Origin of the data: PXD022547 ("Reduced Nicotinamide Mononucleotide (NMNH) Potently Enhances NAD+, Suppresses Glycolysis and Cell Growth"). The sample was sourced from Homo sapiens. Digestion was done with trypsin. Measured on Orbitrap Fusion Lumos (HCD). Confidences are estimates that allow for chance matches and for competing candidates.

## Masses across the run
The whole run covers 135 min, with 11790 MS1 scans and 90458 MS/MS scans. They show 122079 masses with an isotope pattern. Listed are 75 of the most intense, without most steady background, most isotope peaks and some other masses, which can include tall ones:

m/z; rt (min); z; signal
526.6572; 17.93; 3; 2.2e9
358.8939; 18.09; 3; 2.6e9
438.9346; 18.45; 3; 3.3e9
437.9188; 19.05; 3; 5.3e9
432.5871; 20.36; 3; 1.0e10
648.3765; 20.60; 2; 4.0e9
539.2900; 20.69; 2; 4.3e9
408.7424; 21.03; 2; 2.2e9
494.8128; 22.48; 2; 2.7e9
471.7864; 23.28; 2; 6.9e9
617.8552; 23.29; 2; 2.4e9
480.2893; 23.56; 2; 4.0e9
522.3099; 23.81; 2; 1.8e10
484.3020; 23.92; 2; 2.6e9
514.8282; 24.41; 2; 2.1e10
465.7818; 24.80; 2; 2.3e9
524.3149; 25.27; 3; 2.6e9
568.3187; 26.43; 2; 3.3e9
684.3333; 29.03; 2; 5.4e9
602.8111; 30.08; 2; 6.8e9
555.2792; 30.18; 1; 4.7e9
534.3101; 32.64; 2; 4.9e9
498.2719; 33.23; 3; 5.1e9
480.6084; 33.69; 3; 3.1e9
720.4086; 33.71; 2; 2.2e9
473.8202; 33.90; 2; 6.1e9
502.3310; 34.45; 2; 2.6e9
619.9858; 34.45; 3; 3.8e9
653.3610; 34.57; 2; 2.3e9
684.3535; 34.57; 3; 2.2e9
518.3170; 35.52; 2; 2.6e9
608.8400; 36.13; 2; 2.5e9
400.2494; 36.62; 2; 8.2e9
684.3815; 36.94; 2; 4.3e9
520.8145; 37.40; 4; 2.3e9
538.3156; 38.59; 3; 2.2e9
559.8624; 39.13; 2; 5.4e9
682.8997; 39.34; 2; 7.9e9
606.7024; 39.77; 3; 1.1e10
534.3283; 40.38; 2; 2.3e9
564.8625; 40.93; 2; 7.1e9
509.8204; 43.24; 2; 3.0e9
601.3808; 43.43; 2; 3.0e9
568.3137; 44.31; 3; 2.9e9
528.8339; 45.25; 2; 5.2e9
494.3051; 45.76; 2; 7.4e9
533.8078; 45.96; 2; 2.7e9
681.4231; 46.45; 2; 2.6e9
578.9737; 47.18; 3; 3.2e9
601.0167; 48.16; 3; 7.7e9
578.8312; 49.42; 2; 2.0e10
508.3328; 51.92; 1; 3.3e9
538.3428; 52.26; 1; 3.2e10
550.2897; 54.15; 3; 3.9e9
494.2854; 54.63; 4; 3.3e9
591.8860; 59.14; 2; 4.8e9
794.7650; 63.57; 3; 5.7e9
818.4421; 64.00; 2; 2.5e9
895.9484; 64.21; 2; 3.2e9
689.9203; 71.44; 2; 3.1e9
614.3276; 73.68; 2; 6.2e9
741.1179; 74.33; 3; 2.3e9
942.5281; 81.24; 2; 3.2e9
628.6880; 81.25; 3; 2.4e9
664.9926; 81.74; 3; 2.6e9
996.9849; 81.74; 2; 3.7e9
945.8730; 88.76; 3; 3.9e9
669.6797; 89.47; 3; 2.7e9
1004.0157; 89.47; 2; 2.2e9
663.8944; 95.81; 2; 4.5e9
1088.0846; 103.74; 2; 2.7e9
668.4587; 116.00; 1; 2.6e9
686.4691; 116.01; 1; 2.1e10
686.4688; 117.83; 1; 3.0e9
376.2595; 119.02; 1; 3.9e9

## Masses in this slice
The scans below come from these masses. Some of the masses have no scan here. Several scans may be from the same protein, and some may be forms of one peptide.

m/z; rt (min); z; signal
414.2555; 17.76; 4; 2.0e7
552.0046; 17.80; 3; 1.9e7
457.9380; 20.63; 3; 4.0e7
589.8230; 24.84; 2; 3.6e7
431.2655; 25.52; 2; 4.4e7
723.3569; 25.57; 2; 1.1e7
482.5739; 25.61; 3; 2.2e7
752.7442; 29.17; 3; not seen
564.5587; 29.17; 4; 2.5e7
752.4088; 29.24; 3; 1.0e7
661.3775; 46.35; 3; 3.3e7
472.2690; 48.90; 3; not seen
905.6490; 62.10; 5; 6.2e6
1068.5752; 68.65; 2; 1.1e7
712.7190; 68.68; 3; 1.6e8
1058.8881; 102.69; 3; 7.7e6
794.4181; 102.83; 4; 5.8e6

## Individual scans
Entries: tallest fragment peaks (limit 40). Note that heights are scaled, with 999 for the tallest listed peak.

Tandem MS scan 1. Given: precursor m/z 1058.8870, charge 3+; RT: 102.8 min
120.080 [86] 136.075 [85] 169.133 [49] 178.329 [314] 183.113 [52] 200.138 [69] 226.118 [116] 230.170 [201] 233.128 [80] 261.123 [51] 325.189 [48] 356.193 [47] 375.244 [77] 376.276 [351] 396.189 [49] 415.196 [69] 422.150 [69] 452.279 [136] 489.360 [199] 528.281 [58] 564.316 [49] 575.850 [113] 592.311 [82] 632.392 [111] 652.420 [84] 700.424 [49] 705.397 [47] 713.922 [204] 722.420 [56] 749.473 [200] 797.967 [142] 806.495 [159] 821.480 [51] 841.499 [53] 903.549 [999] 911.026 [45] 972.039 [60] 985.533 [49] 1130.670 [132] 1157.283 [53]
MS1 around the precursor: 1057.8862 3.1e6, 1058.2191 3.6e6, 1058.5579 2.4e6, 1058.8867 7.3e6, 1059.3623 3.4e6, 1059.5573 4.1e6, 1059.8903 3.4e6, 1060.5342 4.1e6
What it could be:
#1 QVQGPVLVEDTC[Carbamidomethyl]LC[Carbamidomethyl]FNALGGLPGPYIK[TMT6plex] | 90%
Source protein: Inosine triphosphate pyrophosphatase (ITPA, Q9BY32)
Ions assigned:
m/z 120.080: Imm-F
m/z 136.075: Imm-Y
m/z 200.138: a2
m/z 230.170: intact tag
m/z 233.128: int PY-CO
m/z 261.123: int PY
m/z 325.189: int GGLP
m/z 356.193: b3
m/z 375.244: y4++
m/z 376.276: y1
m/z 396.189: b4-NH3
m/z 415.196: int PGPY
m/z 422.150: int C[Carbamidomethyl]FN
m/z 452.279: y6++
m/z 489.360: y2
m/z 528.281: int PGPYI
m/z 592.311: b6-NH3
m/z 652.420: y3
m/z 705.397: b7-NH3
m/z 722.420: b7
m/z 749.473: y4
m/z 806.495: y5
m/z 821.480: b8
m/z 903.549: y6
m/z 1130.670: y9

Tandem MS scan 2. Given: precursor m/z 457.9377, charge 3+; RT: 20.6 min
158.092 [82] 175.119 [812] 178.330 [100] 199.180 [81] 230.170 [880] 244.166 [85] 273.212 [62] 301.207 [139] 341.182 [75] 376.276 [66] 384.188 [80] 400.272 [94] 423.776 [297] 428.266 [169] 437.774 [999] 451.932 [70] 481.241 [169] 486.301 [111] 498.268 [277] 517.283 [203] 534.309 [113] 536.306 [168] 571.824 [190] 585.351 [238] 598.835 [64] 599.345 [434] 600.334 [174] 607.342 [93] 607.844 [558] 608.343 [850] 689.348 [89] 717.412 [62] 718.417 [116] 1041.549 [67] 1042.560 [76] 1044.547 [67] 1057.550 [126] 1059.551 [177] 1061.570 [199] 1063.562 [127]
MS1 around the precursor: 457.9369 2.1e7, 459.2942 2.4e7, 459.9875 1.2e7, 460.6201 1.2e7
What it could be:
#1 [TMT6plex]-ASEK[TMT6plex]PPER | 99%
Source protein: Zinc finger MYM-type protein 3 (ZMYM3, Q14202)
Ions assigned:
m/z 158.092: y1-NH3
m/z 175.119: y1
m/z 230.170: intact tag
m/z 273.212: a1
m/z 301.207: b1
m/z 384.188: y3-NH3
m/z 428.266: y5++
m/z 437.774: b4++
m/z 451.932: precursor-H2O+++
m/z 481.241: y4-NH3
m/z 486.301: b5++
m/z 498.268: y4
m/z 517.283: b3
m/z 536.306: y7++
m/z 599.345: b7++

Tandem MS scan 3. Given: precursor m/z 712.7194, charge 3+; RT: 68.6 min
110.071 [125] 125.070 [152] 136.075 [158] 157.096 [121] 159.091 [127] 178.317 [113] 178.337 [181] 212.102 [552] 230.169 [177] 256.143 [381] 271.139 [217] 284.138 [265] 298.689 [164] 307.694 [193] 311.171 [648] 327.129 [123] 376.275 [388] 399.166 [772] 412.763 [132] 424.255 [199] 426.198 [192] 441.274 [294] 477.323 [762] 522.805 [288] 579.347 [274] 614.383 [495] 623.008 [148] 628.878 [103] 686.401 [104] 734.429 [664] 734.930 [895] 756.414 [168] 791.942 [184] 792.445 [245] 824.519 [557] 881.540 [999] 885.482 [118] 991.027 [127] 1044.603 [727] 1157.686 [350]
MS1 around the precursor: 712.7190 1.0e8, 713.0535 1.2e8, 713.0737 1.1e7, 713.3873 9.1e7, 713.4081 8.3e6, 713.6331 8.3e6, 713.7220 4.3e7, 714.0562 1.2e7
What it could be:
#1 VGNPWDPNVLYGPLHTK[TMT6plex] | 99%
Source protein: Alpha-aminoadipic semialdehyde dehydrogenase (ALDH7A1, P49419)
Ions assigned:
m/z 110.071: Imm-H
m/z 136.075: Imm-Y
m/z 157.096: b2
m/z 159.091: Imm-W
m/z 212.102: int NP
m/z 230.169: intact tag
m/z 256.143: int PW-CO
m/z 271.139: b3
m/z 284.138: int PW
m/z 298.689: y3-H2O++
m/z 307.694: y3++
m/z 311.171: int PNV
m/z 327.129: int DPN
m/z 376.275: y1
m/z 399.166: int PWD
m/z 412.763: y5++
m/z 424.255: int PNVL
m/z 426.198: int DPNV
m/z 441.274: y6++
m/z 477.323: y2
m/z 522.805: y7++
m/z 579.347: y8++
m/z 614.383: y3
m/z 628.878: y9++
m/z 734.429: y11++
m/z 734.930: y11++ isotope
m/z 791.942: y12++
m/z 792.445: y12++ isotope
m/z 824.519: y5
m/z 881.540: y6
m/z 1044.603: y7
m/z 1157.686: y8

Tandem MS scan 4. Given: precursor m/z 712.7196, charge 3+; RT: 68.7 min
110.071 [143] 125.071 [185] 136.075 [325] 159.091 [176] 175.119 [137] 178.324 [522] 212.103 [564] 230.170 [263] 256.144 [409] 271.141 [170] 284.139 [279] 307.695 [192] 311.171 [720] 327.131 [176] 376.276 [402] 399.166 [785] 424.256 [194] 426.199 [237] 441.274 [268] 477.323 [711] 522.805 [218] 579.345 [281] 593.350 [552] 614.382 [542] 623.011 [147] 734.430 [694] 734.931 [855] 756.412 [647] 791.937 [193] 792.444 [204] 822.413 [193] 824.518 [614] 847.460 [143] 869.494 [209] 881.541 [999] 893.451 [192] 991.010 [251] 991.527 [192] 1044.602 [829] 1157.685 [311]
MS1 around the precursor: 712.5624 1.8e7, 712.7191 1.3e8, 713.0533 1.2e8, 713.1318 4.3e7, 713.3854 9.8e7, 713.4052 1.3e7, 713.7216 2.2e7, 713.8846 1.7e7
The same precursor as scan 3 and at about the same time. Recurring here: scan 3's y6, y6++, y7, y7++, y8, y8++, y11++ and y12++.
What it could be:
#1 VGNPWDPNVLYGPLHTK[TMT6plex] | 99%
Source protein: Alpha-aminoadipic semialdehyde dehydrogenase (ALDH7A1, P49419)
Ions assigned:
m/z 110.071: Imm-H
m/z 136.075: Imm-Y
m/z 159.091: Imm-W
m/z 212.103: int NP
m/z 230.170: intact tag
m/z 256.144: int PW-CO
m/z 271.141: b3
m/z 284.139: int PW
m/z 307.695: y3++
m/z 311.171: int PNV
m/z 327.131: int DPN
m/z 376.276: y1
m/z 399.166: int PWD
m/z 424.256: int PNVL
m/z 426.199: int DPNV
m/z 441.274: y6++
m/z 477.323: y2
m/z 522.805: y7++
m/z 579.345: y8++
m/z 614.382: y3
m/z 734.430: y11++
m/z 734.931: y11++ isotope
m/z 791.937: y12++
m/z 792.444: y12++ isotope
m/z 824.518: y5
m/z 881.541: y6
m/z 1044.602: y7
m/z 1157.685: y8

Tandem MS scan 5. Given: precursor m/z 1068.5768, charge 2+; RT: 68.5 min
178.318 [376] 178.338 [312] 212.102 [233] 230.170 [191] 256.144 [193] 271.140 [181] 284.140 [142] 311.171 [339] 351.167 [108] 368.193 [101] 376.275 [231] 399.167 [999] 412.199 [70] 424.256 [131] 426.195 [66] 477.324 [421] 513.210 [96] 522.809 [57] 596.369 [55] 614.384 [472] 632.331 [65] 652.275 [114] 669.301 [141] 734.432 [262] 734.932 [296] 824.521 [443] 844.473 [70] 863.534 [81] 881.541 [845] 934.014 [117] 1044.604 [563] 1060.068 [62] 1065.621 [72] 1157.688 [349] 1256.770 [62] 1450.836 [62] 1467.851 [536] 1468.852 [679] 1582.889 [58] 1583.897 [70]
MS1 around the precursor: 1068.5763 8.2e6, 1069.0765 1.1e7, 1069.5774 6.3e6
Same neutral mass as scan 4, at another charge and at about the same time. The peaks in common include that scan's y1, y2, y3, y5, y6, y7, y8 and y11++.
What it could be:
#1 VGNPWDPNVLYGPLHTK[TMT6plex] | 99%
Source protein: Alpha-aminoadipic semialdehyde dehydrogenase (ALDH7A1, P49419)
Ions assigned:
m/z 212.102: int NP
m/z 230.170: intact tag
m/z 256.144: int PW-CO
m/z 271.140: b3
m/z 284.140: int PW
m/z 311.171: int PNV
m/z 351.167: b4-NH3
m/z 368.193: b4
m/z 376.275: y1
m/z 399.167: int PWD
m/z 424.256: int PNVL
m/z 426.195: int DPNV
m/z 477.324: y2
m/z 513.210: int NPWD
m/z 596.369: y3-H2O
m/z 614.384: y3
m/z 652.275: b6-NH3
m/z 669.301: b6
m/z 734.432: y11++
m/z 734.932: y11++ isotope
m/z 824.521: y5
m/z 863.534: y6-H2O
m/z 881.541: y6
m/z 1044.604: y7
m/z 1060.068: precursor-NH3++
m/z 1157.688: y8
m/z 1450.836: y11-NH3
m/z 1467.851: y11
m/z 1468.852: y11 isotope
m/z 1582.889: y12
m/z 1583.897: y12 isotope

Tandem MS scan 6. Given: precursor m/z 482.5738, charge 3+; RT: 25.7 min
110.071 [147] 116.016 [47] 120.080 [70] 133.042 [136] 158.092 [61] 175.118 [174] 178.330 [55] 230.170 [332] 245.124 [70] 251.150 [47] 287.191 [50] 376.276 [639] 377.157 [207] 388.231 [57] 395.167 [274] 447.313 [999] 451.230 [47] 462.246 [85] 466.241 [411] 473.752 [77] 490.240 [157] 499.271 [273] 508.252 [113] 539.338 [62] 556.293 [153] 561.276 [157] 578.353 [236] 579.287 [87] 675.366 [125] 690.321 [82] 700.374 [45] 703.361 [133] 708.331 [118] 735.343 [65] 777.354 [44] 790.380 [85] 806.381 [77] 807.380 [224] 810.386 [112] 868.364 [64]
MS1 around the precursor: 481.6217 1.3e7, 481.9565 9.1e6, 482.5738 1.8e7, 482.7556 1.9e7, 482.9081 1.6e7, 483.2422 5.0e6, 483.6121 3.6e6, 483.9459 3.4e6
What it could be:
#1 EQHIAEC[Carbamidomethyl]MAK[TMT6plex] | 99%
Source protein: Large ribosomal subunit protein mL64 (GADD45GIP1, Q8TAE8)
Ions assigned:
m/z 110.071: Imm-H
m/z 133.042: Imm-C(cam)
m/z 230.170: intact tag
m/z 251.150: int HI
m/z 376.276: y1
m/z 377.157: b3-H2O
m/z 395.167: b3
m/z 447.313: y2
m/z 451.230: int HIAE
m/z 490.240: b4-H2O
m/z 508.252: b4
m/z 561.276: b5-H2O
m/z 578.353: y3
m/z 579.287: b5
m/z 690.321: b6-H2O
m/z 708.331: b6
m/z 868.364: b7

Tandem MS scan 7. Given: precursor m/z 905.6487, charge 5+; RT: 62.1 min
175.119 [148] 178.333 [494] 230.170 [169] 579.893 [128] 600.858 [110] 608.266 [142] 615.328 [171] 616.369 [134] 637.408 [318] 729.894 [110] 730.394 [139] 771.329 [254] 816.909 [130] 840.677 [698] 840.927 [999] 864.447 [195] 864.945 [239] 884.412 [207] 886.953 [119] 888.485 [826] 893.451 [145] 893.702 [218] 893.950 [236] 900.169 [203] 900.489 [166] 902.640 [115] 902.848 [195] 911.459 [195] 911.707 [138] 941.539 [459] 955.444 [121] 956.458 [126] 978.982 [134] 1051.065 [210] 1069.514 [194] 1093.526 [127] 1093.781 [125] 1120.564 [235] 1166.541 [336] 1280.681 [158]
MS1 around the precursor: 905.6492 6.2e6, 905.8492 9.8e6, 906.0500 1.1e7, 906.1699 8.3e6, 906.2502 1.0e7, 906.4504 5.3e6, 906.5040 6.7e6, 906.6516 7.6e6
What it could be:
#1 [TMT6plex]-AAQDIK[TMT6plex]DEEPGDLGRPK[TMT6plex]PEC[Carbamidomethyl]EGYDPNALYC[Carbamidomethyl]IC[Carbamidomethyl]R | 90%
Source protein: Death-inducer obliterator 1 (DIDO1, Q9BTC0)
Ions assigned:
m/z 175.119: y1
m/z 230.170: intact tag
m/z 600.858: b7++
m/z 608.266: y4
m/z 615.328: b4
m/z 729.894: b9++
m/z 730.394: b9++ isotope
m/z 771.329: y5
m/z 864.447: b12++
m/z 864.945: b12++ isotope
m/z 884.412: y6
m/z 955.444: y7
m/z 1166.541: y9

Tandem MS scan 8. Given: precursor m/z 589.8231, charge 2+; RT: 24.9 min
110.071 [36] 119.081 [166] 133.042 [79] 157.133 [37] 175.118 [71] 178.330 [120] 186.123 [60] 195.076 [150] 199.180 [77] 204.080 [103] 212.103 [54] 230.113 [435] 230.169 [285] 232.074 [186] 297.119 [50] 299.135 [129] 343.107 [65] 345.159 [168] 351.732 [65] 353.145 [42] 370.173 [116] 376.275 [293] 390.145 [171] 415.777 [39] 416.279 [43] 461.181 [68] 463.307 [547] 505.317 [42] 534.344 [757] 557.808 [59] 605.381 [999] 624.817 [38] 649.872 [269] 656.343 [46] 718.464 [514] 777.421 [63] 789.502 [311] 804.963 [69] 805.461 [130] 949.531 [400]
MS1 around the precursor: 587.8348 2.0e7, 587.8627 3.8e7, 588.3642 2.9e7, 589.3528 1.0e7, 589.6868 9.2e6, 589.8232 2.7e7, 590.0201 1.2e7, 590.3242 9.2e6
What it could be:
#1 TQC[Carbamidomethyl]ALAASK[TMT6plex] | 99%
Source protein: Vacuolar protein sorting-associated protein 35 (VPS35, Q96QK1)
Ions assigned:
m/z 133.042: Imm-C(cam)
m/z 204.080: int C[Carbamidomethyl]A-CO
m/z 212.103: b2-H2O
m/z 230.113: b2
m/z 230.169: intact tag
m/z 232.074: int C[Carbamidomethyl]A
m/z 345.159: int C[Carbamidomethyl]AL
m/z 376.275: y1
m/z 390.145: b3
m/z 461.181: b4
m/z 463.307: y2
m/z 534.344: y3
m/z 605.381: y4
m/z 718.464: y5
m/z 789.502: y6
m/z 949.531: y7

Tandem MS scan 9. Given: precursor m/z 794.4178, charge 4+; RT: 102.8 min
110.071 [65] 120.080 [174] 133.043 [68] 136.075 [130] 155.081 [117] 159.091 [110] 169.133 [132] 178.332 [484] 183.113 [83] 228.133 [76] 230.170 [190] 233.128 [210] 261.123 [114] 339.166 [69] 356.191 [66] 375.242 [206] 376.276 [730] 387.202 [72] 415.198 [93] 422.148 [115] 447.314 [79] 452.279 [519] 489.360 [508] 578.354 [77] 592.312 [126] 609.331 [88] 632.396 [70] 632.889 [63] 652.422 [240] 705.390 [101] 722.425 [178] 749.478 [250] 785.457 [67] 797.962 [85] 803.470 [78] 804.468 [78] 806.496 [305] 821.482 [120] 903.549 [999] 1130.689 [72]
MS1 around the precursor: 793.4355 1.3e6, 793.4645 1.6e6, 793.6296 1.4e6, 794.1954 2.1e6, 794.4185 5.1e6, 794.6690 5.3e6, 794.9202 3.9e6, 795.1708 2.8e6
Same neutral mass as scan 1, in a different charge state and at about the same time. Shared peaks include scan 1's y2, y3, y4, y4++, y5, y6, y6++ and y9.
What it could be:
#1 QVQGPVLVEDTC[Carbamidomethyl]LC[Carbamidomethyl]FNALGGLPGPYIK[TMT6plex] | 90%
Source protein: Inosine triphosphate pyrophosphatase (ITPA, Q9BY32)
Ions assigned:
m/z 120.080: Imm-F
m/z 133.043: Imm-C(cam)
m/z 136.075: Imm-Y
m/z 155.081: int GP
m/z 228.133: b2
m/z 230.170: intact tag
m/z 233.128: int PY-CO
m/z 261.123: int PY
m/z 339.166: b3-NH3
m/z 356.191: b3
m/z 375.242: y4++
m/z 376.276: y1
m/z 415.198: int PGPY
m/z 422.148: int C[Carbamidomethyl]FN
m/z 452.279: y6++
m/z 489.360: y2
m/z 592.312: b6-NH3
m/z 609.331: b6
m/z 652.422: y3
m/z 705.390: b7-NH3
m/z 722.425: b7
m/z 749.478: y4
m/z 803.470: b8-H2O
m/z 804.468: b8-NH3
m/z 806.496: y5
m/z 821.482: b8
m/z 903.549: y6
m/z 1130.689: y9

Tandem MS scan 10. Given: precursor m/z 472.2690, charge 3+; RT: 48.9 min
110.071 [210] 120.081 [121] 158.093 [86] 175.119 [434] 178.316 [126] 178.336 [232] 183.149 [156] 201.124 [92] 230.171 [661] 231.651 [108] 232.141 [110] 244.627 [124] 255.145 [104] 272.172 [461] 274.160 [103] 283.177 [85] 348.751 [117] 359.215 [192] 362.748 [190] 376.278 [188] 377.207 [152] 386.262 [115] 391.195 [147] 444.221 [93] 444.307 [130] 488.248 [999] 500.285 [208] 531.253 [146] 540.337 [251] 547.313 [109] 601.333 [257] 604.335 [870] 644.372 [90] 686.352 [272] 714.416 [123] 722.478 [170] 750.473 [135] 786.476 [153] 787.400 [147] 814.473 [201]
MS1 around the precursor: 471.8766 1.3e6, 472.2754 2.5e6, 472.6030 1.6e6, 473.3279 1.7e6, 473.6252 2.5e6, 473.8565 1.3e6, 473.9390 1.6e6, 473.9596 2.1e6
What it could be:
#1 [TMT6plex]-M[Oxidation]IGGPILPSER | 99%
Source protein: Alpha-aminoadipic semialdehyde dehydrogenase (ALDH7A1, P49419)
Ions assigned:
m/z 158.093: y1-NH3
m/z 175.119: y1
m/z 230.171: intact tag
m/z 244.627: y4++
m/z 377.207: b1
m/z 391.195: y3
m/z 488.248: y4
m/z 540.337: b4-CH4SO
m/z 547.313: b3
m/z 601.333: y5
m/z 604.335: b4
m/z 714.416: y6
m/z 750.473: b6-CH4SO
m/z 786.476: a6
m/z 814.473: b6

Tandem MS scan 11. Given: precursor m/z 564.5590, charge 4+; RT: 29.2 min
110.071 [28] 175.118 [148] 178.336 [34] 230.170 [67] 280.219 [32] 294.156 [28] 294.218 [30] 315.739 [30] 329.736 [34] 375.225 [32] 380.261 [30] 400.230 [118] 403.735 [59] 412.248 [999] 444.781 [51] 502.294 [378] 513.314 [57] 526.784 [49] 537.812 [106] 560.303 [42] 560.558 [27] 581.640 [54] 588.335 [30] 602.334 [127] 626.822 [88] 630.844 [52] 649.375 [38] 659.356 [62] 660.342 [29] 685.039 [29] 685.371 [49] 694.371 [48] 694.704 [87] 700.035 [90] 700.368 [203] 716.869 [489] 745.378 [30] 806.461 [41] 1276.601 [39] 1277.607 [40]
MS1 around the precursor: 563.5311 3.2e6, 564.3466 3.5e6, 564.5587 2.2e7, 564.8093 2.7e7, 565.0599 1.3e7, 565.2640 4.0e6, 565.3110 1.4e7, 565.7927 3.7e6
What it could be:
#1 [TMT6plex]-K[TMT6plex]ATEDAEGGDGPRLPQR | 99%
Source protein: Arginine/serine-rich protein PNISR (PNISR, Q8TF01)
Ions assigned:
m/z 175.118: y1
m/z 230.170: intact tag
m/z 294.218: b1++
m/z 329.736: b2++
m/z 375.225: y6-NH3++
m/z 380.261: b3++
m/z 400.230: y3
m/z 403.735: y7-NH3++
m/z 412.248: y7++
m/z 444.781: b4++
m/z 502.294: b5++
m/z 513.314: y4
m/z 526.784: y10++
m/z 537.812: b6++
m/z 560.303: precursor-NH3++++
m/z 560.558: precursor-NH3++++ isotope
m/z 581.640: b13+++
m/z 602.334: b7++
m/z 626.822: y12++
m/z 630.844: b8++
m/z 659.356: b9++
m/z 694.371: b16+++
m/z 694.704: b16+++ isotope
m/z 716.869: b10++
m/z 745.378: b11++
m/z 806.461: y7-NH3

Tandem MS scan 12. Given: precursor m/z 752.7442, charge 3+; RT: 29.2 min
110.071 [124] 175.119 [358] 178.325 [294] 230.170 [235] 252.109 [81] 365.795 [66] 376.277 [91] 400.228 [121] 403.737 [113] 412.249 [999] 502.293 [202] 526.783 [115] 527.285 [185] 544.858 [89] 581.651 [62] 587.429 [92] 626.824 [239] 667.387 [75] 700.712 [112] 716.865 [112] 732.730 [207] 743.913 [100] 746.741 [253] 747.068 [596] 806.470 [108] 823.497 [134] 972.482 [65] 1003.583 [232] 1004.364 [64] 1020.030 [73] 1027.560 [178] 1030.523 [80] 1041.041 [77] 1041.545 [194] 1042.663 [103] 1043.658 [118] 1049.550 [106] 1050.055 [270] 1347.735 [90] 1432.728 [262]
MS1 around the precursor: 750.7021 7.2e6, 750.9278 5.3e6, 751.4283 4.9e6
What it could be:
#1 [TMT6plex]-K[TMT6plex]ATEDAEGGDGPRLPQR via the M+1 peak | 85%
Source protein: Arginine/serine-rich protein PNISR (PNISR, Q8TF01)
Ions assigned:
m/z 175.119: y1
m/z 230.170: intact tag
m/z 400.228: y3
m/z 403.737: y7-NH3++
m/z 412.249: y7++
m/z 502.293: b5++
m/z 526.783: y10++
m/z 527.285: y10++ isotope
m/z 587.429: b1
m/z 626.824: y12++
m/z 716.865: b10++
m/z 746.741: precursor-NH3+++
m/z 806.470: y7-NH3
m/z 823.497: y7
m/z 1003.583: b5
m/z 1041.041: b16++
m/z 1041.545: b16++ isotope
m/z 1432.728: b10

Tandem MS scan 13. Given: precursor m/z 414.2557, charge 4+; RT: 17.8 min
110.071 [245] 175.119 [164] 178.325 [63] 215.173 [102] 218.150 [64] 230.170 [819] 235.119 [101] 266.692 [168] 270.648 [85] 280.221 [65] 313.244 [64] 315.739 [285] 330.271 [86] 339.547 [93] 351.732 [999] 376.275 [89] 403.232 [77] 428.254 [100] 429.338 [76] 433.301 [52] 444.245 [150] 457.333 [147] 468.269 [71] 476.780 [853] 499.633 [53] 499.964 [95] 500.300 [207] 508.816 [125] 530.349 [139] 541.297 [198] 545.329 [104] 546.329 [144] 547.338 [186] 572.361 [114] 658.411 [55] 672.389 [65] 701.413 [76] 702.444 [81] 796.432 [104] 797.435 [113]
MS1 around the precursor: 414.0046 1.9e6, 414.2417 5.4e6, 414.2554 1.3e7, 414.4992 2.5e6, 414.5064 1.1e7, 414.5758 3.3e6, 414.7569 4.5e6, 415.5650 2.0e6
What it could be:
#1 [TMT6plex]-K[TMT6plex]DPHGEK[TMT6plex]R | 99%
Source protein: Death-inducer obliterator 1 (DIDO1, Q9BTC0)
Ions assigned:
m/z 110.071: Imm-H
m/z 175.119: y1
m/z 230.170: intact tag
m/z 235.119: int PH
m/z 266.692: y2++
m/z 351.732: b2++
m/z 428.254: y5++
m/z 468.269: y6-NH3++
m/z 476.780: y6++
m/z 701.413: y4-NH3

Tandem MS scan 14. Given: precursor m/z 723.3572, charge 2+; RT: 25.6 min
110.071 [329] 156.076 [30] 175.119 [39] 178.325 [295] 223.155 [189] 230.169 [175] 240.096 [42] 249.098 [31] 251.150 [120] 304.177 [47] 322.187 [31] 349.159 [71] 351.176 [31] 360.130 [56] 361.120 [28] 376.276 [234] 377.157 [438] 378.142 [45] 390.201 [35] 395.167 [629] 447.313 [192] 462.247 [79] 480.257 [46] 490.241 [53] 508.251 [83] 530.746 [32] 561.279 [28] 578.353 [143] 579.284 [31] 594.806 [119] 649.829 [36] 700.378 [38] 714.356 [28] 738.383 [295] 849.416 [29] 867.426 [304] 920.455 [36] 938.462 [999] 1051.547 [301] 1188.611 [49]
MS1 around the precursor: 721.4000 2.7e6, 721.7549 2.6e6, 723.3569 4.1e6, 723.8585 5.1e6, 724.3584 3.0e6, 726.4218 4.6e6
Same neutral mass as scan 6, in a different charge state and at about the same time. The peaks in common include scan 6's b3, b4, b5, y1, y2 and y3.
What it could be:
#1 EQHIAEC[Carbamidomethyl]MAK[TMT6plex] | 99%
Source protein: Large ribosomal subunit protein mL64 (GADD45GIP1, Q8TAE8)
Ions assigned:
m/z 110.071: Imm-H
m/z 223.155: int HI-CO
m/z 230.169: intact tag
m/z 240.096: b2-H2O
m/z 251.150: int HI
m/z 322.187: int HIA
m/z 361.120: int AEC[Carbamidomethyl]
m/z 376.276: y1
m/z 377.157: b3-H2O
m/z 378.142: b3-NH3
m/z 395.167: b3
m/z 447.313: y2
m/z 480.257: a4
m/z 490.241: b4-H2O
m/z 508.251: b4
m/z 561.279: b5-H2O
m/z 578.353: y3
m/z 579.284: b5
m/z 594.806: y8++
m/z 649.829: y9-H2O++
m/z 714.356: precursor-H2O++
m/z 738.383: y4
m/z 849.416: y5-H2O
m/z 867.426: y5
m/z 920.455: y6-H2O
m/z 938.462: y6
m/z 1051.547: y7
m/z 1188.611: y8

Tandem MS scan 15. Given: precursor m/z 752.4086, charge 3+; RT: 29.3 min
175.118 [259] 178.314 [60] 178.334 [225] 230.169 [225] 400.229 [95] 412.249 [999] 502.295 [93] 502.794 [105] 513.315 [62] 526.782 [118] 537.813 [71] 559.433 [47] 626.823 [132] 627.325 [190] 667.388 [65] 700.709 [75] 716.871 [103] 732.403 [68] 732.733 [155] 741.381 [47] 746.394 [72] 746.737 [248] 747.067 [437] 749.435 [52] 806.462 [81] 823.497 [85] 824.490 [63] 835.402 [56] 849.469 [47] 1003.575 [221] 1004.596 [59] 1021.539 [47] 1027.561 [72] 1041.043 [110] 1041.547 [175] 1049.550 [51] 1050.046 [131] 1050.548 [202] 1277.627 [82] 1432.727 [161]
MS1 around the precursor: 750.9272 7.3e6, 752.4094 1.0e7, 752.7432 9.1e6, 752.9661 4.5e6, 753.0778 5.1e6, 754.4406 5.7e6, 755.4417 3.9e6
The same neutral mass as scan 11, in a different charge state and at about the same time. Shared peaks include scan 11's b6++, b10++, y1, y3, y4, y7++, y10++ and y12++.
What it could be:
#1 [TMT6plex]-K[TMT6plex]ATEDAEGGDGPRLPQR | 90%
Source protein: Arginine/serine-rich protein PNISR (PNISR, Q8TF01)
Ions assigned:
m/z 175.118: y1
m/z 230.169: intact tag
m/z 400.229: y3
m/z 412.249: y7++
m/z 502.295: b5++
m/z 502.794: b5++ isotope
m/z 513.315: y4
m/z 526.782: y10++
m/z 537.813: b6++
m/z 559.433: a1
m/z 626.823: y12++
m/z 627.325: y12++ isotope
m/z 716.871: b10++
m/z 746.737: precursor-NH3+++
m/z 747.067: precursor-NH3+++ isotope
m/z 749.435: y6-NH3
m/z 806.462: y7-NH3
m/z 823.497: y7
m/z 1003.575: b5
m/z 1041.043: b16++
m/z 1041.547: b16++ isotope
m/z 1432.727: b10

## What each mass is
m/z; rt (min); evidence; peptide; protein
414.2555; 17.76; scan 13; [TMT6plex]-K[TMT6plex]DPHGEK[TMT6plex]R; DIDO1
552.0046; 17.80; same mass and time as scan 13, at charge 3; [TMT6plex]-K[TMT6plex]DPHGEK[TMT6plex]R; DIDO1
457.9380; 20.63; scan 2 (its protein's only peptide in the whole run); [TMT6plex]-ASEK[TMT6plex]PPER; ZMYM3 (rests on one peptide)
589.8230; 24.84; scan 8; TQC[Carbamidomethyl]ALAASK[TMT6plex]; VPS35
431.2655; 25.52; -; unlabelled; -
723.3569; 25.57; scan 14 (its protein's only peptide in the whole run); EQHIAEC[Carbamidomethyl]MAK[TMT6plex]; GADD45GIP1 (rests on one peptide)
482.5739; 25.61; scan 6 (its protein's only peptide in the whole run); EQHIAEC[Carbamidomethyl]MAK[TMT6plex]; GADD45GIP1 (rests on one peptide)
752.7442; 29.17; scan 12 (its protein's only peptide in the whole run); [TMT6plex]-K[TMT6plex]ATEDAEGGDGPRLPQR via the M+1 peak; PNISR (rests on one peptide)
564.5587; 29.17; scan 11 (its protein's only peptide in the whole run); [TMT6plex]-K[TMT6plex]ATEDAEGGDGPRLPQR; PNISR (rests on one peptide)
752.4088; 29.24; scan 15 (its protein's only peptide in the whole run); [TMT6plex]-K[TMT6plex]ATEDAEGGDGPRLPQR; PNISR (rests on one peptide)
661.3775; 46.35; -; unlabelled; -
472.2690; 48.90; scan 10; [TMT6plex]-M[Oxidation]IGGPILPSER; ALDH7A1
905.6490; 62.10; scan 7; [TMT6plex]-AAQDIK[TMT6plex]DEEPGDLGRPK[TMT6plex]PEC[Carbamidomethyl]EGYDPNALYC[Carbamidomethyl]IC[Carbamidomethyl]R; DIDO1
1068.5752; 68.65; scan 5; VGNPWDPNVLYGPLHTK[TMT6plex]; ALDH7A1
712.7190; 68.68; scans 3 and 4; VGNPWDPNVLYGPLHTK[TMT6plex]; ALDH7A1
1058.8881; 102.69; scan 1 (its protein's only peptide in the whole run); QVQGPVLVEDTC[Carbamidomethyl]LC[Carbamidomethyl]FNALGGLPGPYIK[TMT6plex]; ITPA (rests on one peptide)
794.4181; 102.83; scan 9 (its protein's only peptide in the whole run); QVQGPVLVEDTC[Carbamidomethyl]LC[Carbamidomethyl]FNALGGLPGPYIK[TMT6plex]; ITPA (rests on one peptide)

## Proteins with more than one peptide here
- Scans 3, 4, 5 and 10: 2 peptides of Alpha-aminoadipic semialdehyde dehydrogenase (ALDH7A1, P49419). These scans cover residues 163-173 and 359-375 of its 539 residues.
- Scans 7 and 13: 2 peptides of Death-inducer obliterator 1 (DIDO1, Q9BTC0). These scans cover residues 242-274 and 1846-1853 of its 2240 residues.